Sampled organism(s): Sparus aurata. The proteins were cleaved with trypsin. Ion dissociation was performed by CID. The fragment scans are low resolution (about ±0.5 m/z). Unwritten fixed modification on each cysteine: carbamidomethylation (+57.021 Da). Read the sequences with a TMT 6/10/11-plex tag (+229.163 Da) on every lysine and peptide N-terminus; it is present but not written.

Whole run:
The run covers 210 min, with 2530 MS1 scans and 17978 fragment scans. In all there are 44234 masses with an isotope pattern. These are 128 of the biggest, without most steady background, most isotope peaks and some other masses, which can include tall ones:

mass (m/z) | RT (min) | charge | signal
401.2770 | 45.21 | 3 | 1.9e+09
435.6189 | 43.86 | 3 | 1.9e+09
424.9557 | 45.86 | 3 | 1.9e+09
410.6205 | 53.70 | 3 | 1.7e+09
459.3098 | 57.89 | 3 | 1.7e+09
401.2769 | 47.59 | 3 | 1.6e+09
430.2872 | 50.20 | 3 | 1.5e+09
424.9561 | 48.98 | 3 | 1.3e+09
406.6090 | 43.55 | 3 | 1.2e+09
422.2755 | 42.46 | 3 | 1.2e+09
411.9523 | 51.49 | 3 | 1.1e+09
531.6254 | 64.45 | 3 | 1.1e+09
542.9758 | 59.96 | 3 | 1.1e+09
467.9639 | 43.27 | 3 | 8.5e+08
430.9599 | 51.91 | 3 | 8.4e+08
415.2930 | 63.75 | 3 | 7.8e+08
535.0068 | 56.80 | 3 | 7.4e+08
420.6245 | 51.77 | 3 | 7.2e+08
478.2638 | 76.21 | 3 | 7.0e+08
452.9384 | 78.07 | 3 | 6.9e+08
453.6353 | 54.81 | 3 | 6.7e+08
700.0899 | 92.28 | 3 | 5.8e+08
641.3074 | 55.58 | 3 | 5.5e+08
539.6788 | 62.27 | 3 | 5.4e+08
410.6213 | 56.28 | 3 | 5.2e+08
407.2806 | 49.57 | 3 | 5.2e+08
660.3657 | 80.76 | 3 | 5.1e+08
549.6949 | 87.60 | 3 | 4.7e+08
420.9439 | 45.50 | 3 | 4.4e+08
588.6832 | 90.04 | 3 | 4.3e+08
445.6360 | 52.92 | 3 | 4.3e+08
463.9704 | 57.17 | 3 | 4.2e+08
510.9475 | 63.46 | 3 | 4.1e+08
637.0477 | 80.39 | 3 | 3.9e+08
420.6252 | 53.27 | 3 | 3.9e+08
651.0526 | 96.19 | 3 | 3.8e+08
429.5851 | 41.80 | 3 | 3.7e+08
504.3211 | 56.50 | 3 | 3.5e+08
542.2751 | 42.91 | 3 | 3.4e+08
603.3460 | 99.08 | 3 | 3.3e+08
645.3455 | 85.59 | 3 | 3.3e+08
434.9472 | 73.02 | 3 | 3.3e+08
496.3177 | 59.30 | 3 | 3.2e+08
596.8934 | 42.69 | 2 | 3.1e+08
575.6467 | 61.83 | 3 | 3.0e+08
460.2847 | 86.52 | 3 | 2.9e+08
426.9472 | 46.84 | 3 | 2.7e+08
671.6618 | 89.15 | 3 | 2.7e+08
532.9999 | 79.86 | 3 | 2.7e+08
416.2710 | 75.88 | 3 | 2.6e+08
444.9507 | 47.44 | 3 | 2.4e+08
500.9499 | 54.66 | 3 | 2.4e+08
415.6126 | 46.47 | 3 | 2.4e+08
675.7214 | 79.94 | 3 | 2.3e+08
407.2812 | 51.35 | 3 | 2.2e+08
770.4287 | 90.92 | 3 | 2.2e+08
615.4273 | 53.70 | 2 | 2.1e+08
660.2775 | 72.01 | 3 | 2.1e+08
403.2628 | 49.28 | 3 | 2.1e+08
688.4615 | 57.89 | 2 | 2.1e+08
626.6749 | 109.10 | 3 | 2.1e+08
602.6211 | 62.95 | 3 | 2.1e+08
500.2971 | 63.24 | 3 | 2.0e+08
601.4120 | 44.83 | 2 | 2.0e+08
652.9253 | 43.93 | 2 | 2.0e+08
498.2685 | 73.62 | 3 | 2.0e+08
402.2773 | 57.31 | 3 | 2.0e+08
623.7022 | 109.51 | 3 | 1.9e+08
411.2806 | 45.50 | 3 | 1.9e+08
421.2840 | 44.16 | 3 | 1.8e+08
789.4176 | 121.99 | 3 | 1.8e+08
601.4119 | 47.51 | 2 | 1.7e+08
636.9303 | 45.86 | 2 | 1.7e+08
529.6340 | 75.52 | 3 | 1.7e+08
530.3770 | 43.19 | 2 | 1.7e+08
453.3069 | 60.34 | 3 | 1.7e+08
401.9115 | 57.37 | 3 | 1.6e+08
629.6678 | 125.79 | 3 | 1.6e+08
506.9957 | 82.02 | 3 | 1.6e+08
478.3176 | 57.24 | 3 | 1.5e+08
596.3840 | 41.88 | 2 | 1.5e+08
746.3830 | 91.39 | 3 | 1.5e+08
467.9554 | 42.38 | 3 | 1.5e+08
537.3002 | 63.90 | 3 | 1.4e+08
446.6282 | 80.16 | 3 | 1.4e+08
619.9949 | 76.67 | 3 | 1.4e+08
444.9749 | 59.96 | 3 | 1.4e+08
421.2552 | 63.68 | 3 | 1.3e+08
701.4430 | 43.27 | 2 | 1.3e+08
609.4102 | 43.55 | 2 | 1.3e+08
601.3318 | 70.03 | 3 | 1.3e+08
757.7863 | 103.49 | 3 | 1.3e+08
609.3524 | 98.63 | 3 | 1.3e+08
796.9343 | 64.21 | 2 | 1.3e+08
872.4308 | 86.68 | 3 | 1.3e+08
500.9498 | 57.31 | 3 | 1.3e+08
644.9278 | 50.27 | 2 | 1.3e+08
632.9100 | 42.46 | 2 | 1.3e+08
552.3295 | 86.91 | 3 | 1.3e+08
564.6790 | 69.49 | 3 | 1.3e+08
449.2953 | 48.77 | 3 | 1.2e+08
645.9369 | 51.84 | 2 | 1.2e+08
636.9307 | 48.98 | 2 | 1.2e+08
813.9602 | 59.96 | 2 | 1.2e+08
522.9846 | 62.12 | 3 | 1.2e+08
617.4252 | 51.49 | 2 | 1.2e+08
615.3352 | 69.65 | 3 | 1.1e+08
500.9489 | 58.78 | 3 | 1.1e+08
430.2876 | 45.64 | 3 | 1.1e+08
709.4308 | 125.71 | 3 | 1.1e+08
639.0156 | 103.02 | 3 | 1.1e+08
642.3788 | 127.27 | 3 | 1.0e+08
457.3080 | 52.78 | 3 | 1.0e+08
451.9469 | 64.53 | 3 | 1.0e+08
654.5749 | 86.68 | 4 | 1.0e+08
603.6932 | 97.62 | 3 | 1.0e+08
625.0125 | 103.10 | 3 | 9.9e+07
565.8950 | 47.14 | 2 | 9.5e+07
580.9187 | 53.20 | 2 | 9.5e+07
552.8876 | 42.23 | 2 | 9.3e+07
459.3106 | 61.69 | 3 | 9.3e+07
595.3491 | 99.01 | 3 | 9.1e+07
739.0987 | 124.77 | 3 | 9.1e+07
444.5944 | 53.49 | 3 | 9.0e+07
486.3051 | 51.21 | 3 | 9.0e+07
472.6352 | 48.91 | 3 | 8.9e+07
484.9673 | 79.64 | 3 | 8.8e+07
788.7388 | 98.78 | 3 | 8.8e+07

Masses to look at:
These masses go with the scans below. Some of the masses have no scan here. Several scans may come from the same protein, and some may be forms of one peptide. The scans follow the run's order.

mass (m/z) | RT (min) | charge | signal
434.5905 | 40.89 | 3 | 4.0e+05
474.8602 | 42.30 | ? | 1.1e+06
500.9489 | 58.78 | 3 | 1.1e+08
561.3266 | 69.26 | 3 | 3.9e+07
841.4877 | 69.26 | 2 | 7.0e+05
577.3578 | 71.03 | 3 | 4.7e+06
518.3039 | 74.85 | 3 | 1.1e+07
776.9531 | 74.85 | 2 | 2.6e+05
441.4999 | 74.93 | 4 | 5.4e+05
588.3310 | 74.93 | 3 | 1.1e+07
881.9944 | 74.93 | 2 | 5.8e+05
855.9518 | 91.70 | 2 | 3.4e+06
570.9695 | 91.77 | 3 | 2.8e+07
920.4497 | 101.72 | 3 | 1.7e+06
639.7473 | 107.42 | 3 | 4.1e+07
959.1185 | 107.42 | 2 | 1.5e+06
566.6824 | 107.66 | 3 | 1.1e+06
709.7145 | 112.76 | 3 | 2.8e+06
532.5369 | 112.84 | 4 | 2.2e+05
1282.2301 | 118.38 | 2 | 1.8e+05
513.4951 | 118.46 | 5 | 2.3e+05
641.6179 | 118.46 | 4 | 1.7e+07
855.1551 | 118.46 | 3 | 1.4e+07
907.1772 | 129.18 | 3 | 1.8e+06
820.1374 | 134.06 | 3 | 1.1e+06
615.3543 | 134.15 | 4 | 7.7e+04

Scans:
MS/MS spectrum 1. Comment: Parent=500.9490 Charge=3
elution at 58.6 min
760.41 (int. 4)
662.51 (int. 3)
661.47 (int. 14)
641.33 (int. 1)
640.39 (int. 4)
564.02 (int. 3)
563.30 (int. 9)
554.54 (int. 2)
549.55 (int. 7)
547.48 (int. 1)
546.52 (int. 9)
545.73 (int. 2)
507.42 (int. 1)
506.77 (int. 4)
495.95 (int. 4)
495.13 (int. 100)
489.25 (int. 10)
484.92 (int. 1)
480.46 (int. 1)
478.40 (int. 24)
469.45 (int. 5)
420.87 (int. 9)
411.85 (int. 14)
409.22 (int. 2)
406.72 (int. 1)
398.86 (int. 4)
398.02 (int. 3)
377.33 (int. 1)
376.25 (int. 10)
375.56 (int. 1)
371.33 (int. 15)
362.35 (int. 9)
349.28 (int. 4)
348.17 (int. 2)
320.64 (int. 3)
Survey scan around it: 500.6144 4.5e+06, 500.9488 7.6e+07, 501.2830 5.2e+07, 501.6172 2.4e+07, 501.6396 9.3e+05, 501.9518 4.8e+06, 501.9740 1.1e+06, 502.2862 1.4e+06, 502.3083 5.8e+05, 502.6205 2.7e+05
Interpretation: no confident match

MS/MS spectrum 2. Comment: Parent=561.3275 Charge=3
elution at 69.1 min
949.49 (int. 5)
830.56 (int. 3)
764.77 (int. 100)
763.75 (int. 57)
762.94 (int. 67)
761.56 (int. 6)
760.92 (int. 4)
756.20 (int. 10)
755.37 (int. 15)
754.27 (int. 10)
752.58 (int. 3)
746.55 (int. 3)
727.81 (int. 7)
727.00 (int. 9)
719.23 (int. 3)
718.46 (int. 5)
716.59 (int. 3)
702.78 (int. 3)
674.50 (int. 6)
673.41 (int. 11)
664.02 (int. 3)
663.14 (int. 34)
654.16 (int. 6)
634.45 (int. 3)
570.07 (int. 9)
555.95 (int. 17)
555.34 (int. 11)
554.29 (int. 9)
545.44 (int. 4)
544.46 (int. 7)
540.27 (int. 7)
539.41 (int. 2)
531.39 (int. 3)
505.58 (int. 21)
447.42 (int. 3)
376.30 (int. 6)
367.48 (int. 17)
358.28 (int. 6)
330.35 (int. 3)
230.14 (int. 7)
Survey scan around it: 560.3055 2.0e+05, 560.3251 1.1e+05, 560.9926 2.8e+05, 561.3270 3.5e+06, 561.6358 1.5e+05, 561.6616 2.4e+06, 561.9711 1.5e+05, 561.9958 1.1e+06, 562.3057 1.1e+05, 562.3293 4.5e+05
Interpretation: QGEEFEKK
Conf.: near certain
Peak labels: 330.35 (a1+); 367.48 (y2++); 376.30 (y1+); 505.58 (y4++); 544.46 (b3+); 555.34 (prec-H2O+++); 570.07 (y5++); 634.45 (y6++); 663.14 (y7++); 673.41 (b4+); 674.50 (b4+ isotope); 716.59 (y2-NH3+); 949.49 (b6+)

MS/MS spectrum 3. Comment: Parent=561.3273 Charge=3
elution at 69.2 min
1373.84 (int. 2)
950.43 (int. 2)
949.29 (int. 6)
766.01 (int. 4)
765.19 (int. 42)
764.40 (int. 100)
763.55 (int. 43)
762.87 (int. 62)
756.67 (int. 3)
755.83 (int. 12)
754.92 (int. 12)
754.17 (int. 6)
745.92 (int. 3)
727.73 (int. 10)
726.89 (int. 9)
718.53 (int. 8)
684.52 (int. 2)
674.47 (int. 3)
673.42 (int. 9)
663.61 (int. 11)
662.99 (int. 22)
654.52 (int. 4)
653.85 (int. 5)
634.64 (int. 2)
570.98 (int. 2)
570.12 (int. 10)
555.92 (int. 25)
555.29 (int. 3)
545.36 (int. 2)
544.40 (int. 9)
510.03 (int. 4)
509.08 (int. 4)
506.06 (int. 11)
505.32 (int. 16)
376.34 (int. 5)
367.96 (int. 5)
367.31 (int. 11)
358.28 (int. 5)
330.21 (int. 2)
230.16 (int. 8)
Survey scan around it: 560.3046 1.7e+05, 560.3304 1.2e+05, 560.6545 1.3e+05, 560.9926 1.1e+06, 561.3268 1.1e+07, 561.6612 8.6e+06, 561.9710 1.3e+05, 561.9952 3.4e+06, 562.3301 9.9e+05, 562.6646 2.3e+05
Same precursor as scan 2 and at about the same time. Shared peaks include that scan's b3+, b4+, y1+, y2++, y4++, y5++, y6++ and y7++.
Interpretation: QGEEFEKK
Conf.: near certain
Peak labels: 330.21 (a1+); 367.31 (y2++); 376.34 (y1+); 505.32 (y4++); 544.40 (b3+); 545.36 (b3+ isotope); 570.12 (y5++); 634.64 (y6++); 662.99 (y7++); 673.42 (b4+); 674.47 (b4+ isotope)

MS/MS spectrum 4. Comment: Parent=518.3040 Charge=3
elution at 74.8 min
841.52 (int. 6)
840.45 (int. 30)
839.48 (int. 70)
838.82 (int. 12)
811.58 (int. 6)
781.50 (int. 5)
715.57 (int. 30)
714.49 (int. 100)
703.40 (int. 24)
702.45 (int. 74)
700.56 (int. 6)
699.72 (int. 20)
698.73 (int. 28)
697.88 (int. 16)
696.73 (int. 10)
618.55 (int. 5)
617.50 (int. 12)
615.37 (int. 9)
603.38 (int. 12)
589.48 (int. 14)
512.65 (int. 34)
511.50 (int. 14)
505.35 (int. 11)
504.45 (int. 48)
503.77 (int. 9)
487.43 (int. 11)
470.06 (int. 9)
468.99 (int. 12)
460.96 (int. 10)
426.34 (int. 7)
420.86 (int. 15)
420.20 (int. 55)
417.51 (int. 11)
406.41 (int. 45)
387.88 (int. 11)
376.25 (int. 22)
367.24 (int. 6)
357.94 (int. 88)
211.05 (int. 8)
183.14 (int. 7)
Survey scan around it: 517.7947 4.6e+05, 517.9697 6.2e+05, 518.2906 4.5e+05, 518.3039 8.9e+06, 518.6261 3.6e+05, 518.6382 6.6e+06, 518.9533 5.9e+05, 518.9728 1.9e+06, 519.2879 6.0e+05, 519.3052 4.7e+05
Interpretation: CVNVHPLQK
Conf.: near certain
Peak labels: 357.94 (y4++); 376.25 (y1+); 420.20 (b5++); 426.34 (y5++); 468.99 (b6++); 487.43 (y2-NH3+); 504.45 (y2+); 505.35 (y2+ isotope); 512.65 (prec-H2O+++); 589.48 (b8++); 603.38 (b3+); 617.50 (y3+); 618.55 (y3+ isotope); 702.45 (b4+); 703.40 (b4+ isotope); 714.49 (y4+); 715.57 (y4+ isotope); 839.48 (b5+); 840.45 (b5+ isotope)

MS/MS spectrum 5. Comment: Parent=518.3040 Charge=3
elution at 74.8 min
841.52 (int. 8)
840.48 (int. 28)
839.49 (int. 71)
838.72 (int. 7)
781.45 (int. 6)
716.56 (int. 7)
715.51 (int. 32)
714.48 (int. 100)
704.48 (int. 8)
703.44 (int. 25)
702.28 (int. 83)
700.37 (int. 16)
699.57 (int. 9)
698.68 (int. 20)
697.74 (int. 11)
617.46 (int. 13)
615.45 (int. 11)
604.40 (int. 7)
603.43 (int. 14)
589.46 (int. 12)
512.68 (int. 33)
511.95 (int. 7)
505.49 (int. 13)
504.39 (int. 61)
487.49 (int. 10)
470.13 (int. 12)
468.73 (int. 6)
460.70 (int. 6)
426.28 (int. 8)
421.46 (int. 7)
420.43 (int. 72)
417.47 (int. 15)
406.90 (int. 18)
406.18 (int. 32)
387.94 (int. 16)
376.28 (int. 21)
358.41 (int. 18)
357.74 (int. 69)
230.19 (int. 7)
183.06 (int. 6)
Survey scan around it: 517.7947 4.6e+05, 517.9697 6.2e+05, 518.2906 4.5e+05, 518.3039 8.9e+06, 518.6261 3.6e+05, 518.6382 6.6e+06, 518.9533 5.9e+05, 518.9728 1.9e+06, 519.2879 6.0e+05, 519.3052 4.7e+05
Same precursor as scan 4 and at about the same time. Recurring here: that scan's b6++, b8++, y1+, y2+, y3+, y4+, y4++ and y5++.
Interpretation: CVNVHPLQK
Conf.: near certain
Peak labels: 357.74 (y4++); 376.28 (y1+); 420.43 (b5++); 426.28 (y5++); 468.73 (b6++); 504.39 (y2+); 505.49 (y2+ isotope); 512.68 (prec-H2O+++); 589.46 (b8++); 603.43 (b3+); 604.40 (b3+ isotope); 617.46 (y3+); 702.28 (b4+); 703.44 (b4+ isotope); 714.48 (y4+); 715.51 (y4+ isotope); 839.49 (b5+); 840.48 (b5+ isotope)

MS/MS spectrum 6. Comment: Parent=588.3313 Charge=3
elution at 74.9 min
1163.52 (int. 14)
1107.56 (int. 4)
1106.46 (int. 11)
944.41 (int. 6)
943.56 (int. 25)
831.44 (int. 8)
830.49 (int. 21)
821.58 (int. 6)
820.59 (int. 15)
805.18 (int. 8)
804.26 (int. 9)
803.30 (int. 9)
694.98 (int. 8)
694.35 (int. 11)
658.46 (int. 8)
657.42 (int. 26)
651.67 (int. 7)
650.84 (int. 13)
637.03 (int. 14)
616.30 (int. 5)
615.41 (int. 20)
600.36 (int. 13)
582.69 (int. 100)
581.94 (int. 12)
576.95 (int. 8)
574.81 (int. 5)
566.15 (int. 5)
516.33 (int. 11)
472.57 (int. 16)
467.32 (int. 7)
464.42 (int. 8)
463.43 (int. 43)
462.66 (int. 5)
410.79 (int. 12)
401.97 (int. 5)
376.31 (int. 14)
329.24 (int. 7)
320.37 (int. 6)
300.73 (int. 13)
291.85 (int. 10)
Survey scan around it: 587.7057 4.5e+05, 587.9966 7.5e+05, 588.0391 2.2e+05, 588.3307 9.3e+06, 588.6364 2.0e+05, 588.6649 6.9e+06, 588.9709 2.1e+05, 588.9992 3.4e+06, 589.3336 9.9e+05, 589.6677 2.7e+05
Interpretation: SQAVSQLYGHSK
Conf.: near certain
Peak labels: 300.73 (y3++); 329.24 (y4++); 376.31 (y1+); 410.79 (y5++ or y9-H2O+++); 463.43 (y2+); 464.42 (y2+ isotope); 467.32 (y6++); 472.57 (b7++); 516.33 (b3+); 574.81 (y8++); 600.36 (y3+); 615.41 (b4+); 616.30 (b4+ isotope); 650.84 (b10++); 657.42 (y4+); 658.46 (y4+ isotope); 694.35 (b11++); 820.59 (y5+); 821.58 (y5+ isotope); 830.49 (b6+); 831.44 (b6+ isotope); 943.56 (b7+); 944.41 (b7+ isotope); 1163.52 (b9+)

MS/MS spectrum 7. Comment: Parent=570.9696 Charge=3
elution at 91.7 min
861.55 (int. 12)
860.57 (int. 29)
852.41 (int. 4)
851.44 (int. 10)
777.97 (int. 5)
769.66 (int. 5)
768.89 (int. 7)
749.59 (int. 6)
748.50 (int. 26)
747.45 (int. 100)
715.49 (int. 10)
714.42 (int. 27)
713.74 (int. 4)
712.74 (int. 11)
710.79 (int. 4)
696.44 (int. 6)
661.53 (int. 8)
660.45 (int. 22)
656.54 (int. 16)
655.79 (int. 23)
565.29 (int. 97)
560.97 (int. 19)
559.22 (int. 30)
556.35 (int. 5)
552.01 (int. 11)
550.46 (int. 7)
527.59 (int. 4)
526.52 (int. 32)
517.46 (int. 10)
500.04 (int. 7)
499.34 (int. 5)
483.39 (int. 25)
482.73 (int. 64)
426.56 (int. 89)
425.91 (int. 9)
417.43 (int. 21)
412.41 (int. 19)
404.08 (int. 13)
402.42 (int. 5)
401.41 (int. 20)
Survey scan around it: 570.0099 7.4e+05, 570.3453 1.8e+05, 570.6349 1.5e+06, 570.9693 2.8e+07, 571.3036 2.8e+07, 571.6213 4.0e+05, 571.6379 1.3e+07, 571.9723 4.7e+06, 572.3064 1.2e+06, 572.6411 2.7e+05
Interpretation: YGYTHLSSGDLLR
Conf.: near certain
Peak labels: 401.41 (y3+); 402.42 (y3+ isotope); 426.56 (b5++); 482.73 (b6++); 517.46 (b7-H2O++); 526.52 (b7++); 556.35 (y5-NH3+); 560.97 (b8-H2O++); 565.29 (prec-H2O+++); 655.79 (b10++); 660.45 (y6+); 661.53 (y6+ isotope); 696.44 (b4-H2O+); 712.74 (b11++); 714.42 (b4+); 715.49 (b4+ isotope); 747.45 (y7+); 748.50 (y7+ isotope); 768.89 (b12++); 851.44 (b5+); 852.41 (b5+ isotope); 860.57 (y8+); 861.55 (y8+ isotope)

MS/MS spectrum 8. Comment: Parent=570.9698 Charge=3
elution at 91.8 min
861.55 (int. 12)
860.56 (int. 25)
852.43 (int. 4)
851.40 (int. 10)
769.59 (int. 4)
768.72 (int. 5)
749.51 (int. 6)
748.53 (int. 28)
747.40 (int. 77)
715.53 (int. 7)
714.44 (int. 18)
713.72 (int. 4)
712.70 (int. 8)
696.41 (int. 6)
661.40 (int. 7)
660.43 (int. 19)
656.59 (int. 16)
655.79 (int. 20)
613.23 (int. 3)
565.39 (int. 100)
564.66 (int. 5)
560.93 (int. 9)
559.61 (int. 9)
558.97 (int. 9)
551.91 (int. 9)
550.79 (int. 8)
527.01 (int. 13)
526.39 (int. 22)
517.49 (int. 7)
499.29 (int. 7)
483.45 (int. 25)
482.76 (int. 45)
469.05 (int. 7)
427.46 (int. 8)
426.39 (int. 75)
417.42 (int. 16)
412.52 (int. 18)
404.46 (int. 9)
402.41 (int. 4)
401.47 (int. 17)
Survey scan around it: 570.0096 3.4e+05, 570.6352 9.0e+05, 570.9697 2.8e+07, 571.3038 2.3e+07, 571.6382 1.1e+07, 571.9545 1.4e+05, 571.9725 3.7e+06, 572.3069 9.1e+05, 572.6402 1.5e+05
The same precursor as scan 7 and at about the same time. The peaks in common include scan 7's b6++, b7++, b10++, b11++, y3+, y6+, y7+ and y8+.
Interpretation: YGYTHLSSGDLLR
Conf.: near certain
Peak labels: 401.47 (y3+); 402.41 (y3+ isotope); 426.39 (b5++); 482.76 (b6++); 526.39 (b7++); 560.93 (b8-H2O++); 565.39 (prec-H2O+++); 613.23 (b3+); 655.79 (b10++); 660.43 (y6+); 661.40 (y6+ isotope); 696.41 (b4-H2O+); 712.70 (b11++); 714.44 (b4+); 715.53 (b4+ isotope); 747.40 (y7+); 748.53 (y7+ isotope); 851.40 (b5+); 852.43 (b5+ isotope); 860.56 (y8+); 861.55 (y8+ isotope)

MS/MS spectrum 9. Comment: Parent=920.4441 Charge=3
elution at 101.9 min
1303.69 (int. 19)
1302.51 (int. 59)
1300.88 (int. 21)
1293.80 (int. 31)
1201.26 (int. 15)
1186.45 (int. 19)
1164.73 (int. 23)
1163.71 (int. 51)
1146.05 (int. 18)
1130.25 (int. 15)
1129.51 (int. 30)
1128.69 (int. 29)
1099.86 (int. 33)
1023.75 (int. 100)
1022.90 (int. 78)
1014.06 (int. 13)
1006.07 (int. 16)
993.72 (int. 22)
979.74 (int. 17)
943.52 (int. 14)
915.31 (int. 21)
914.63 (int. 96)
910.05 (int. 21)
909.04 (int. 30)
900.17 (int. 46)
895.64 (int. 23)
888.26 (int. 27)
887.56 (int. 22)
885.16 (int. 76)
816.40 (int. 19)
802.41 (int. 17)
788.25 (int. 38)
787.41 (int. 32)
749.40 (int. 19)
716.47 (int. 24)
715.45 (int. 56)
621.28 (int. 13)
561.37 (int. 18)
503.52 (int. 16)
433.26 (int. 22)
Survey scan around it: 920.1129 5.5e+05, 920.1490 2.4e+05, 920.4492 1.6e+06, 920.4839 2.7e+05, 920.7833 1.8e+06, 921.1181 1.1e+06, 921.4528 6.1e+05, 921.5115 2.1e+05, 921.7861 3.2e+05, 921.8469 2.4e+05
Interpretation: EGSPDSPATDVFSYSEEAEKR
Conf.: very likely
Peak labels: 621.28 (y14+++ or y8++); 715.45 (b5+); 716.47 (b5+ isotope); 787.41 (y11++); 802.41 (b6+); 885.16 (b15++); 895.64 (y13++); 914.63 (prec-H2O+++); 979.74 (y15++); 1022.90 (y16++); 1129.51 (y18++); 1163.71 (y19-H2O++); 1186.45 (b10+); 1201.26 (y20++)

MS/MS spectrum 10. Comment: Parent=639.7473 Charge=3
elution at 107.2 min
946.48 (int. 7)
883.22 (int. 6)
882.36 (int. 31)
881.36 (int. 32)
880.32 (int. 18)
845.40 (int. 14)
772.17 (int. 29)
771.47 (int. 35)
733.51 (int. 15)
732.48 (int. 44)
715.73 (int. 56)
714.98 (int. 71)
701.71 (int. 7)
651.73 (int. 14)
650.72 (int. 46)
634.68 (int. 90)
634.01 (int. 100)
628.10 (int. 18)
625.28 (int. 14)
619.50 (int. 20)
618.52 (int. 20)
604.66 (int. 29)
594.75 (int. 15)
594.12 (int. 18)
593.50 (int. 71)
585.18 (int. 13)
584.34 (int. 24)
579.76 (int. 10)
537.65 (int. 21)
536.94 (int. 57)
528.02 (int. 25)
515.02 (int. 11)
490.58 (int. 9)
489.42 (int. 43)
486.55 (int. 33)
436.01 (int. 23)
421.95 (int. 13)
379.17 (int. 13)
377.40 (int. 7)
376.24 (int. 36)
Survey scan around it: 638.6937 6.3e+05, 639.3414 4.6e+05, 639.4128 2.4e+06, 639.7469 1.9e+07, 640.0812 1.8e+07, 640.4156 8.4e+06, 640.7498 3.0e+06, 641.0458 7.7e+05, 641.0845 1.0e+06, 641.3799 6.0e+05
Interpretation: KLGITTLNELK
Conf.: near certain
Peak labels: 376.24 (y1+); 377.40 (y1+ isotope); 436.01 (b4++); 486.55 (b5++); 489.42 (y2+); 490.58 (y2+ isotope); 528.02 (b6-H2O++); 536.94 (b6++); 593.50 (b7++); 618.52 (y3+); 634.01 (prec-H2O+++); 650.72 (b8++); 714.98 (b9++); 732.48 (y4+); 733.51 (y4+ isotope); 771.47 (b10++); 845.40 (y5+); 946.48 (y6+)

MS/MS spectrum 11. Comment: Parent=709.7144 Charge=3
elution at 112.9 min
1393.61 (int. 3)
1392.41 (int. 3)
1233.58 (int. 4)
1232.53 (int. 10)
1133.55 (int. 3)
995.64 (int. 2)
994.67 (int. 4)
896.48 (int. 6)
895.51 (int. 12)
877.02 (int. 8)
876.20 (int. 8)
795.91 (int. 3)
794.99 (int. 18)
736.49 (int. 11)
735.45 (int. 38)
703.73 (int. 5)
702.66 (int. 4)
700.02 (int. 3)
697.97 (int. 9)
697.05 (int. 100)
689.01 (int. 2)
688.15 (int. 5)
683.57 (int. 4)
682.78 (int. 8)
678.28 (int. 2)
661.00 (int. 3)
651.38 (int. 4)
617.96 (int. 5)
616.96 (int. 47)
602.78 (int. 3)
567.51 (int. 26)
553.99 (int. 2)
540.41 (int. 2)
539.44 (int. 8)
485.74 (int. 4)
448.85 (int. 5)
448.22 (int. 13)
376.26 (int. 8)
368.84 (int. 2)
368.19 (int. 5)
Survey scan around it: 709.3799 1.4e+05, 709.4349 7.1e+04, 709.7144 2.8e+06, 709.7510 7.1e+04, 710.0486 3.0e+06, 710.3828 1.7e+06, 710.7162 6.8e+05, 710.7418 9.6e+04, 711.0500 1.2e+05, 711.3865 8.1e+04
Interpretation: FIHDDLYVCPVYK
Conf.: near certain
Peak labels: 368.19 (y4++); 376.26 (y1+); 448.22 (y5++); 485.74 (b6++); 539.44 (y2+); 540.41 (y2+ isotope); 567.51 (b7++); 616.96 (b8++); 697.05 (b9++); 703.73 (prec-H2O+++); 735.45 (y4+); 736.49 (y4+ isotope); 794.99 (b11++); 876.20 (y12++); 895.51 (y5+); 896.48 (y5+ isotope); 994.67 (y6+); 995.64 (y6+ isotope); 1133.55 (b7+); 1232.53 (b8+); 1233.58 (b8+ isotope)

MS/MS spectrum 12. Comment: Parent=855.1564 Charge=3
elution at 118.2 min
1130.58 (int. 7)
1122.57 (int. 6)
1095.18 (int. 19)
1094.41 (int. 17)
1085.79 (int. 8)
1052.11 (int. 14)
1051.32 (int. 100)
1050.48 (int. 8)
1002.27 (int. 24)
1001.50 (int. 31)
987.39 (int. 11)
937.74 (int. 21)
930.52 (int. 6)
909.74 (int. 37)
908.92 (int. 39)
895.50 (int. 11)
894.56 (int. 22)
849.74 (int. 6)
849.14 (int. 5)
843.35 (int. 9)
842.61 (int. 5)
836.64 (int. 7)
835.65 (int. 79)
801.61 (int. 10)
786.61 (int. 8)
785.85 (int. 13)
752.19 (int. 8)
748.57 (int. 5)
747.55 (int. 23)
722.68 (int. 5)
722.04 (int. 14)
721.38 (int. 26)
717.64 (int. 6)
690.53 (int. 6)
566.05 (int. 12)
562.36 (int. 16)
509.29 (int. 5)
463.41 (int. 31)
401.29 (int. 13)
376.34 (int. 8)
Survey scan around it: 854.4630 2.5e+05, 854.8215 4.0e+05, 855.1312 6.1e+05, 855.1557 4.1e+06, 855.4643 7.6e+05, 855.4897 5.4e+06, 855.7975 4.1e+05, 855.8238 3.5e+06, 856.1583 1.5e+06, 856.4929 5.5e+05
Interpretation: KVDSELPVDEVFGQVSK
Conf.: near certain
Peak labels: 376.34 (y1+); 401.29 (b3++); 463.41 (y2+); 509.29 (b5++); 566.05 (b6++); 690.53 (y4+); 717.64 (y11++); 721.38 (b9++); 747.55 (y5+); 748.57 (y5+ isotope); 785.85 (b10++); 801.61 (b3+); 835.65 (b11++); 894.56 (y6+); 895.50 (y6+ isotope); 908.92 (b12++); 930.52 (y15-H2O++); 937.74 (b13++); 1001.50 (b14++); 1051.32 (b15++); 1085.79 (b16-H2O++); 1122.57 (y8+)

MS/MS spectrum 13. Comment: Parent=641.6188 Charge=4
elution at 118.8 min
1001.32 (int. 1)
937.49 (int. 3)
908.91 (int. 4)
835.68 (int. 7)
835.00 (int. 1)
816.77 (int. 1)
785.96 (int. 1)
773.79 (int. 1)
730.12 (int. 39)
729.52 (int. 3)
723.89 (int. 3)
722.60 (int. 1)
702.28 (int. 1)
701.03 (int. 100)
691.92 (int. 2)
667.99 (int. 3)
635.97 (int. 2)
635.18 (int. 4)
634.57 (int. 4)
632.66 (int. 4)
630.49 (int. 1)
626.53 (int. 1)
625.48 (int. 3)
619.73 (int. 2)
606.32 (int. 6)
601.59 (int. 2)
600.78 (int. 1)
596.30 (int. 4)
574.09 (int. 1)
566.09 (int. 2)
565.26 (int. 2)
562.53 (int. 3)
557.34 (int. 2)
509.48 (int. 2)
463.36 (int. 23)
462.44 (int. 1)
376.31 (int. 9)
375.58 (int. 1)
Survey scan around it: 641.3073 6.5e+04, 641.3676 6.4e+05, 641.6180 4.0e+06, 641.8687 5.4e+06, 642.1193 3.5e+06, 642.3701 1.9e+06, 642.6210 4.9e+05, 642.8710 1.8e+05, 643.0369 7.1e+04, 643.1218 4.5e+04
The same neutral mass as scan 12, in a different charge state. The peaks in common include that scan's b5++, b11++, b12++, b13++, y1+ and y2+.
Interpretation: KVDSELPVDEVFGQVSK
Conf.: near certain
Peak labels: 376.31 (y1+); 463.36 (y2+); 509.48 (b5++); 562.53 (y3+); 729.52 (y5-H2O+); 835.68 (b11++); 908.91 (b12++); 937.49 (b13++)

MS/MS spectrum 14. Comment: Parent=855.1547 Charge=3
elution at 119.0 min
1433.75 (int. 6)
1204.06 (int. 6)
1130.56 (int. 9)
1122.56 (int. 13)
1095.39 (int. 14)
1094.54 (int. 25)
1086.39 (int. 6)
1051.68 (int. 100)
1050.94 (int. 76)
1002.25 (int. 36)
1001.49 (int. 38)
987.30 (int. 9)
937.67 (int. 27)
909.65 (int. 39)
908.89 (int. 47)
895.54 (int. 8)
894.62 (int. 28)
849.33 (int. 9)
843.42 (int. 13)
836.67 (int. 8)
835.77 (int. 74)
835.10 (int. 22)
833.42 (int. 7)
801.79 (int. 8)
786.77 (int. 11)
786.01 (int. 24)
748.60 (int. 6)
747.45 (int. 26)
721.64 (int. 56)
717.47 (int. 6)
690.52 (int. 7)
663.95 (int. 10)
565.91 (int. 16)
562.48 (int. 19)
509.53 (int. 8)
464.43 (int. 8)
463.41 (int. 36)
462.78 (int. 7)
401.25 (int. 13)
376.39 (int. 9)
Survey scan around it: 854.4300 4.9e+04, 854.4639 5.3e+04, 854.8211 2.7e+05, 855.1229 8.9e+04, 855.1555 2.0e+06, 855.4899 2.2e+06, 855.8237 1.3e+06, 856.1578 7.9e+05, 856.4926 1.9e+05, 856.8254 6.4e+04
The same neutral mass as scan 13, at another charge and at about the same time. Recurring here: scan 13's b5++, b11++, b12++, b13++, y1+, y2+ and y3+.
Interpretation: KVDSELPVDEVFGQVSK
Conf.: near certain
Peak labels: 376.39 (y1+); 401.25 (b3++); 463.41 (y2+); 464.43 (y2+ isotope); 509.53 (b5++); 562.48 (y3+); 565.91 (b6++); 663.95 (b8++); 690.52 (y4+); 717.47 (y11++); 721.64 (b9++); 747.45 (y5+); 748.60 (y5+ isotope); 786.01 (b10++); 801.79 (b3+); 835.77 (b11++); 849.33 (prec-H2O+++); 894.62 (y6+); 895.54 (y6+ isotope); 908.89 (b12++); 937.67 (b13++); 1001.49 (b14++); 1050.94 (b15++); 1094.54 (b16++); 1122.56 (y8+); 1130.56 (b6+); 1433.75 (y11+)

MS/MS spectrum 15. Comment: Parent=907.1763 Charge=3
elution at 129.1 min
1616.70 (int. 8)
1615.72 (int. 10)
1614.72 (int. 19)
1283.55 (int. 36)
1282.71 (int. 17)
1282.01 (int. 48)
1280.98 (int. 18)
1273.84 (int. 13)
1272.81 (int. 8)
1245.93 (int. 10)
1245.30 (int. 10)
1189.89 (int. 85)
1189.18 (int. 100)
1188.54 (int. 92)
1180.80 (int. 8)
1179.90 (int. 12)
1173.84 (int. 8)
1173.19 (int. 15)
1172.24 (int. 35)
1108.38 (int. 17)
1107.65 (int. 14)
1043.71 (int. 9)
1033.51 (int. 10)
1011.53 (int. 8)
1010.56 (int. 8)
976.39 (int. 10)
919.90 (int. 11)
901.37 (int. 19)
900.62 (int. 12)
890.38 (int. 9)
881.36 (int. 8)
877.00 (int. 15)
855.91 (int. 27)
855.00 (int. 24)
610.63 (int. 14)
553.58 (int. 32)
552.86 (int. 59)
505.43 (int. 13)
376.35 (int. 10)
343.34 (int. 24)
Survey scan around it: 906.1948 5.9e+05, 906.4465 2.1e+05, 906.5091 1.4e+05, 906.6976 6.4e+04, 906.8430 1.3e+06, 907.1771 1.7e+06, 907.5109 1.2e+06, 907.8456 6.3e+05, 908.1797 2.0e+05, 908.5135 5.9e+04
Interpretation: LPSQLLELCSEDLKEEK isolated at M+1
Conf.: near certain
Peak labels: 343.34 (b1+); 376.35 (y1+); 505.43 (y2+); 552.86 (y5++); 553.58 (b8-H2O++); 610.63 (y6++); 855.00 (y10++); 881.36 (b6+); 919.90 (y11++); 976.39 (y12++); 1010.56 (b7+); 1107.65 (b15++); 1172.24 (b16++); 1179.90 (y16-H2O++); 1188.54 (y16++); 1283.55 (b9+); 1614.72 (b12+); 1615.72 (b12+ isotope)

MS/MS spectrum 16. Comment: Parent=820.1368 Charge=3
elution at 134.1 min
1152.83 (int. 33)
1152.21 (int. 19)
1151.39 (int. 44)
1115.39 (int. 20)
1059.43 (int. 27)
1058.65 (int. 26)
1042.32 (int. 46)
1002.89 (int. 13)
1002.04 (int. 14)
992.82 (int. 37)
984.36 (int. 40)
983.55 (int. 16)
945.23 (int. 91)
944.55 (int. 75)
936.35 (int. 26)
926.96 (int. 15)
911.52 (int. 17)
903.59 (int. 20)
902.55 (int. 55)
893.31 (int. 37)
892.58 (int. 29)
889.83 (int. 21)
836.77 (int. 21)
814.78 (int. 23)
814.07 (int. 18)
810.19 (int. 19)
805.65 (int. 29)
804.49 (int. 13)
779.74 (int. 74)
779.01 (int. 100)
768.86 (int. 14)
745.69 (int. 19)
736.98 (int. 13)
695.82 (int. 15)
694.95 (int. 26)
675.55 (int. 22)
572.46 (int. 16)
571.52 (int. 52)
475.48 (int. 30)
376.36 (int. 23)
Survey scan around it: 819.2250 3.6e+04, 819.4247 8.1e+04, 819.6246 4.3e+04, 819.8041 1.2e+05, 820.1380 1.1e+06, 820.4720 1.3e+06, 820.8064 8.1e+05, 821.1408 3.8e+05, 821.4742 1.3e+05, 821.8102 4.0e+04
Interpretation: LIDSEDKETFFSIVK
Conf.: near certain
Peak labels: 376.36 (y1+); 475.48 (y2+); 571.52 (b3+); 572.46 (b3+ isotope); 675.55 (y4+); 694.95 (b8++); 745.69 (b9++); 779.01 (y9++); 805.65 (y5-NH3+); 810.19 (b10-H2O++); 836.77 (y10++); 902.55 (b6+); 903.59 (b6+ isotope); 936.35 (b12++); 944.55 (y12++); 992.82 (b13++); 1002.04 (y13++); 1042.32 (b14++); 1058.65 (y14++)

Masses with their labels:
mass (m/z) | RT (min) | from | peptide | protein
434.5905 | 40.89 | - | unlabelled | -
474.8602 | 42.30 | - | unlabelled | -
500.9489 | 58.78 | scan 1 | unlabelled | -
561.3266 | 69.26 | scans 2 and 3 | QGEEFEKK | AK1
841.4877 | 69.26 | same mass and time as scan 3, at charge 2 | QGEEFEKK | AK1
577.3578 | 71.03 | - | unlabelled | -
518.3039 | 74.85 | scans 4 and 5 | CVNVHPLQK | wdr76
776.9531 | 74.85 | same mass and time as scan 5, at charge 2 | CVNVHPLQK | wdr76
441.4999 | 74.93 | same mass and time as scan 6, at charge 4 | SQAVSQLYGHSK | wdr76
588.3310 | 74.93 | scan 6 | SQAVSQLYGHSK | wdr76
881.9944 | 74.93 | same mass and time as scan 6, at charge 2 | SQAVSQLYGHSK | wdr76
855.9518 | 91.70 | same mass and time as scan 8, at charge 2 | YGYTHLSSGDLLR | AK1
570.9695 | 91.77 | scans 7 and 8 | YGYTHLSSGDLLR | AK1
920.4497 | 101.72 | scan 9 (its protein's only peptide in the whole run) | EGSPDSPATDVFSYSEEAEKR | PSMD12 (rests on one peptide)
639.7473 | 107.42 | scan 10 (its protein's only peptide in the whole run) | KLGITTLNELK | tpd52 (rests on one peptide)
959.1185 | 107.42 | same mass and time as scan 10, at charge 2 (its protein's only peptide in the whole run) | KLGITTLNELK | tpd52 (rests on one peptide)
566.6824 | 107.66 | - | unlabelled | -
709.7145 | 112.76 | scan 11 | FIHDDLYVCPVYK | DNAH3
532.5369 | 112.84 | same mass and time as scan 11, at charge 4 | FIHDDLYVCPVYK | DNAH3
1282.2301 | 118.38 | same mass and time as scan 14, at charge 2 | KVDSELPVDEVFGQVSK | AK1
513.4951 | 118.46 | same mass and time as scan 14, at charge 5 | KVDSELPVDEVFGQVSK | AK1
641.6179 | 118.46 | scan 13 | KVDSELPVDEVFGQVSK | AK1
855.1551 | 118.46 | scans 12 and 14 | KVDSELPVDEVFGQVSK | AK1
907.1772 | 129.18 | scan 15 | LPSQLLELCSEDLKEEK isolated at M+1 | wdr76
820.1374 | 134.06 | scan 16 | LIDSEDKETFFSIVK | DNAH3
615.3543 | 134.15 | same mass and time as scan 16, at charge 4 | LIDSEDKETFFSIVK | DNAH3

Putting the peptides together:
- Scans 2, 3, 7, 8, 12, 13 and 14: 3 peptides of Adenylate kinase isoenzyme 1 (AK1, A0A671VBF9). These scans cover residues 48-60, 117-124 and 188-204 of its 210 residues.
- Scans 4, 5, 6 and 15: 3 peptides of WD repeat-containing protein 76 (wdr76, A0A671WLA5). These scans cover residues 199-215, 381-389 and 413-424 of its 551 residues.
- Scans 11 and 16: 2 peptides of Dynein axonemal heavy chain 3 (DNAH3, A0A671XYC5). These scans cover residues 1467-1481 and 3204-3216 of its 3261 residues.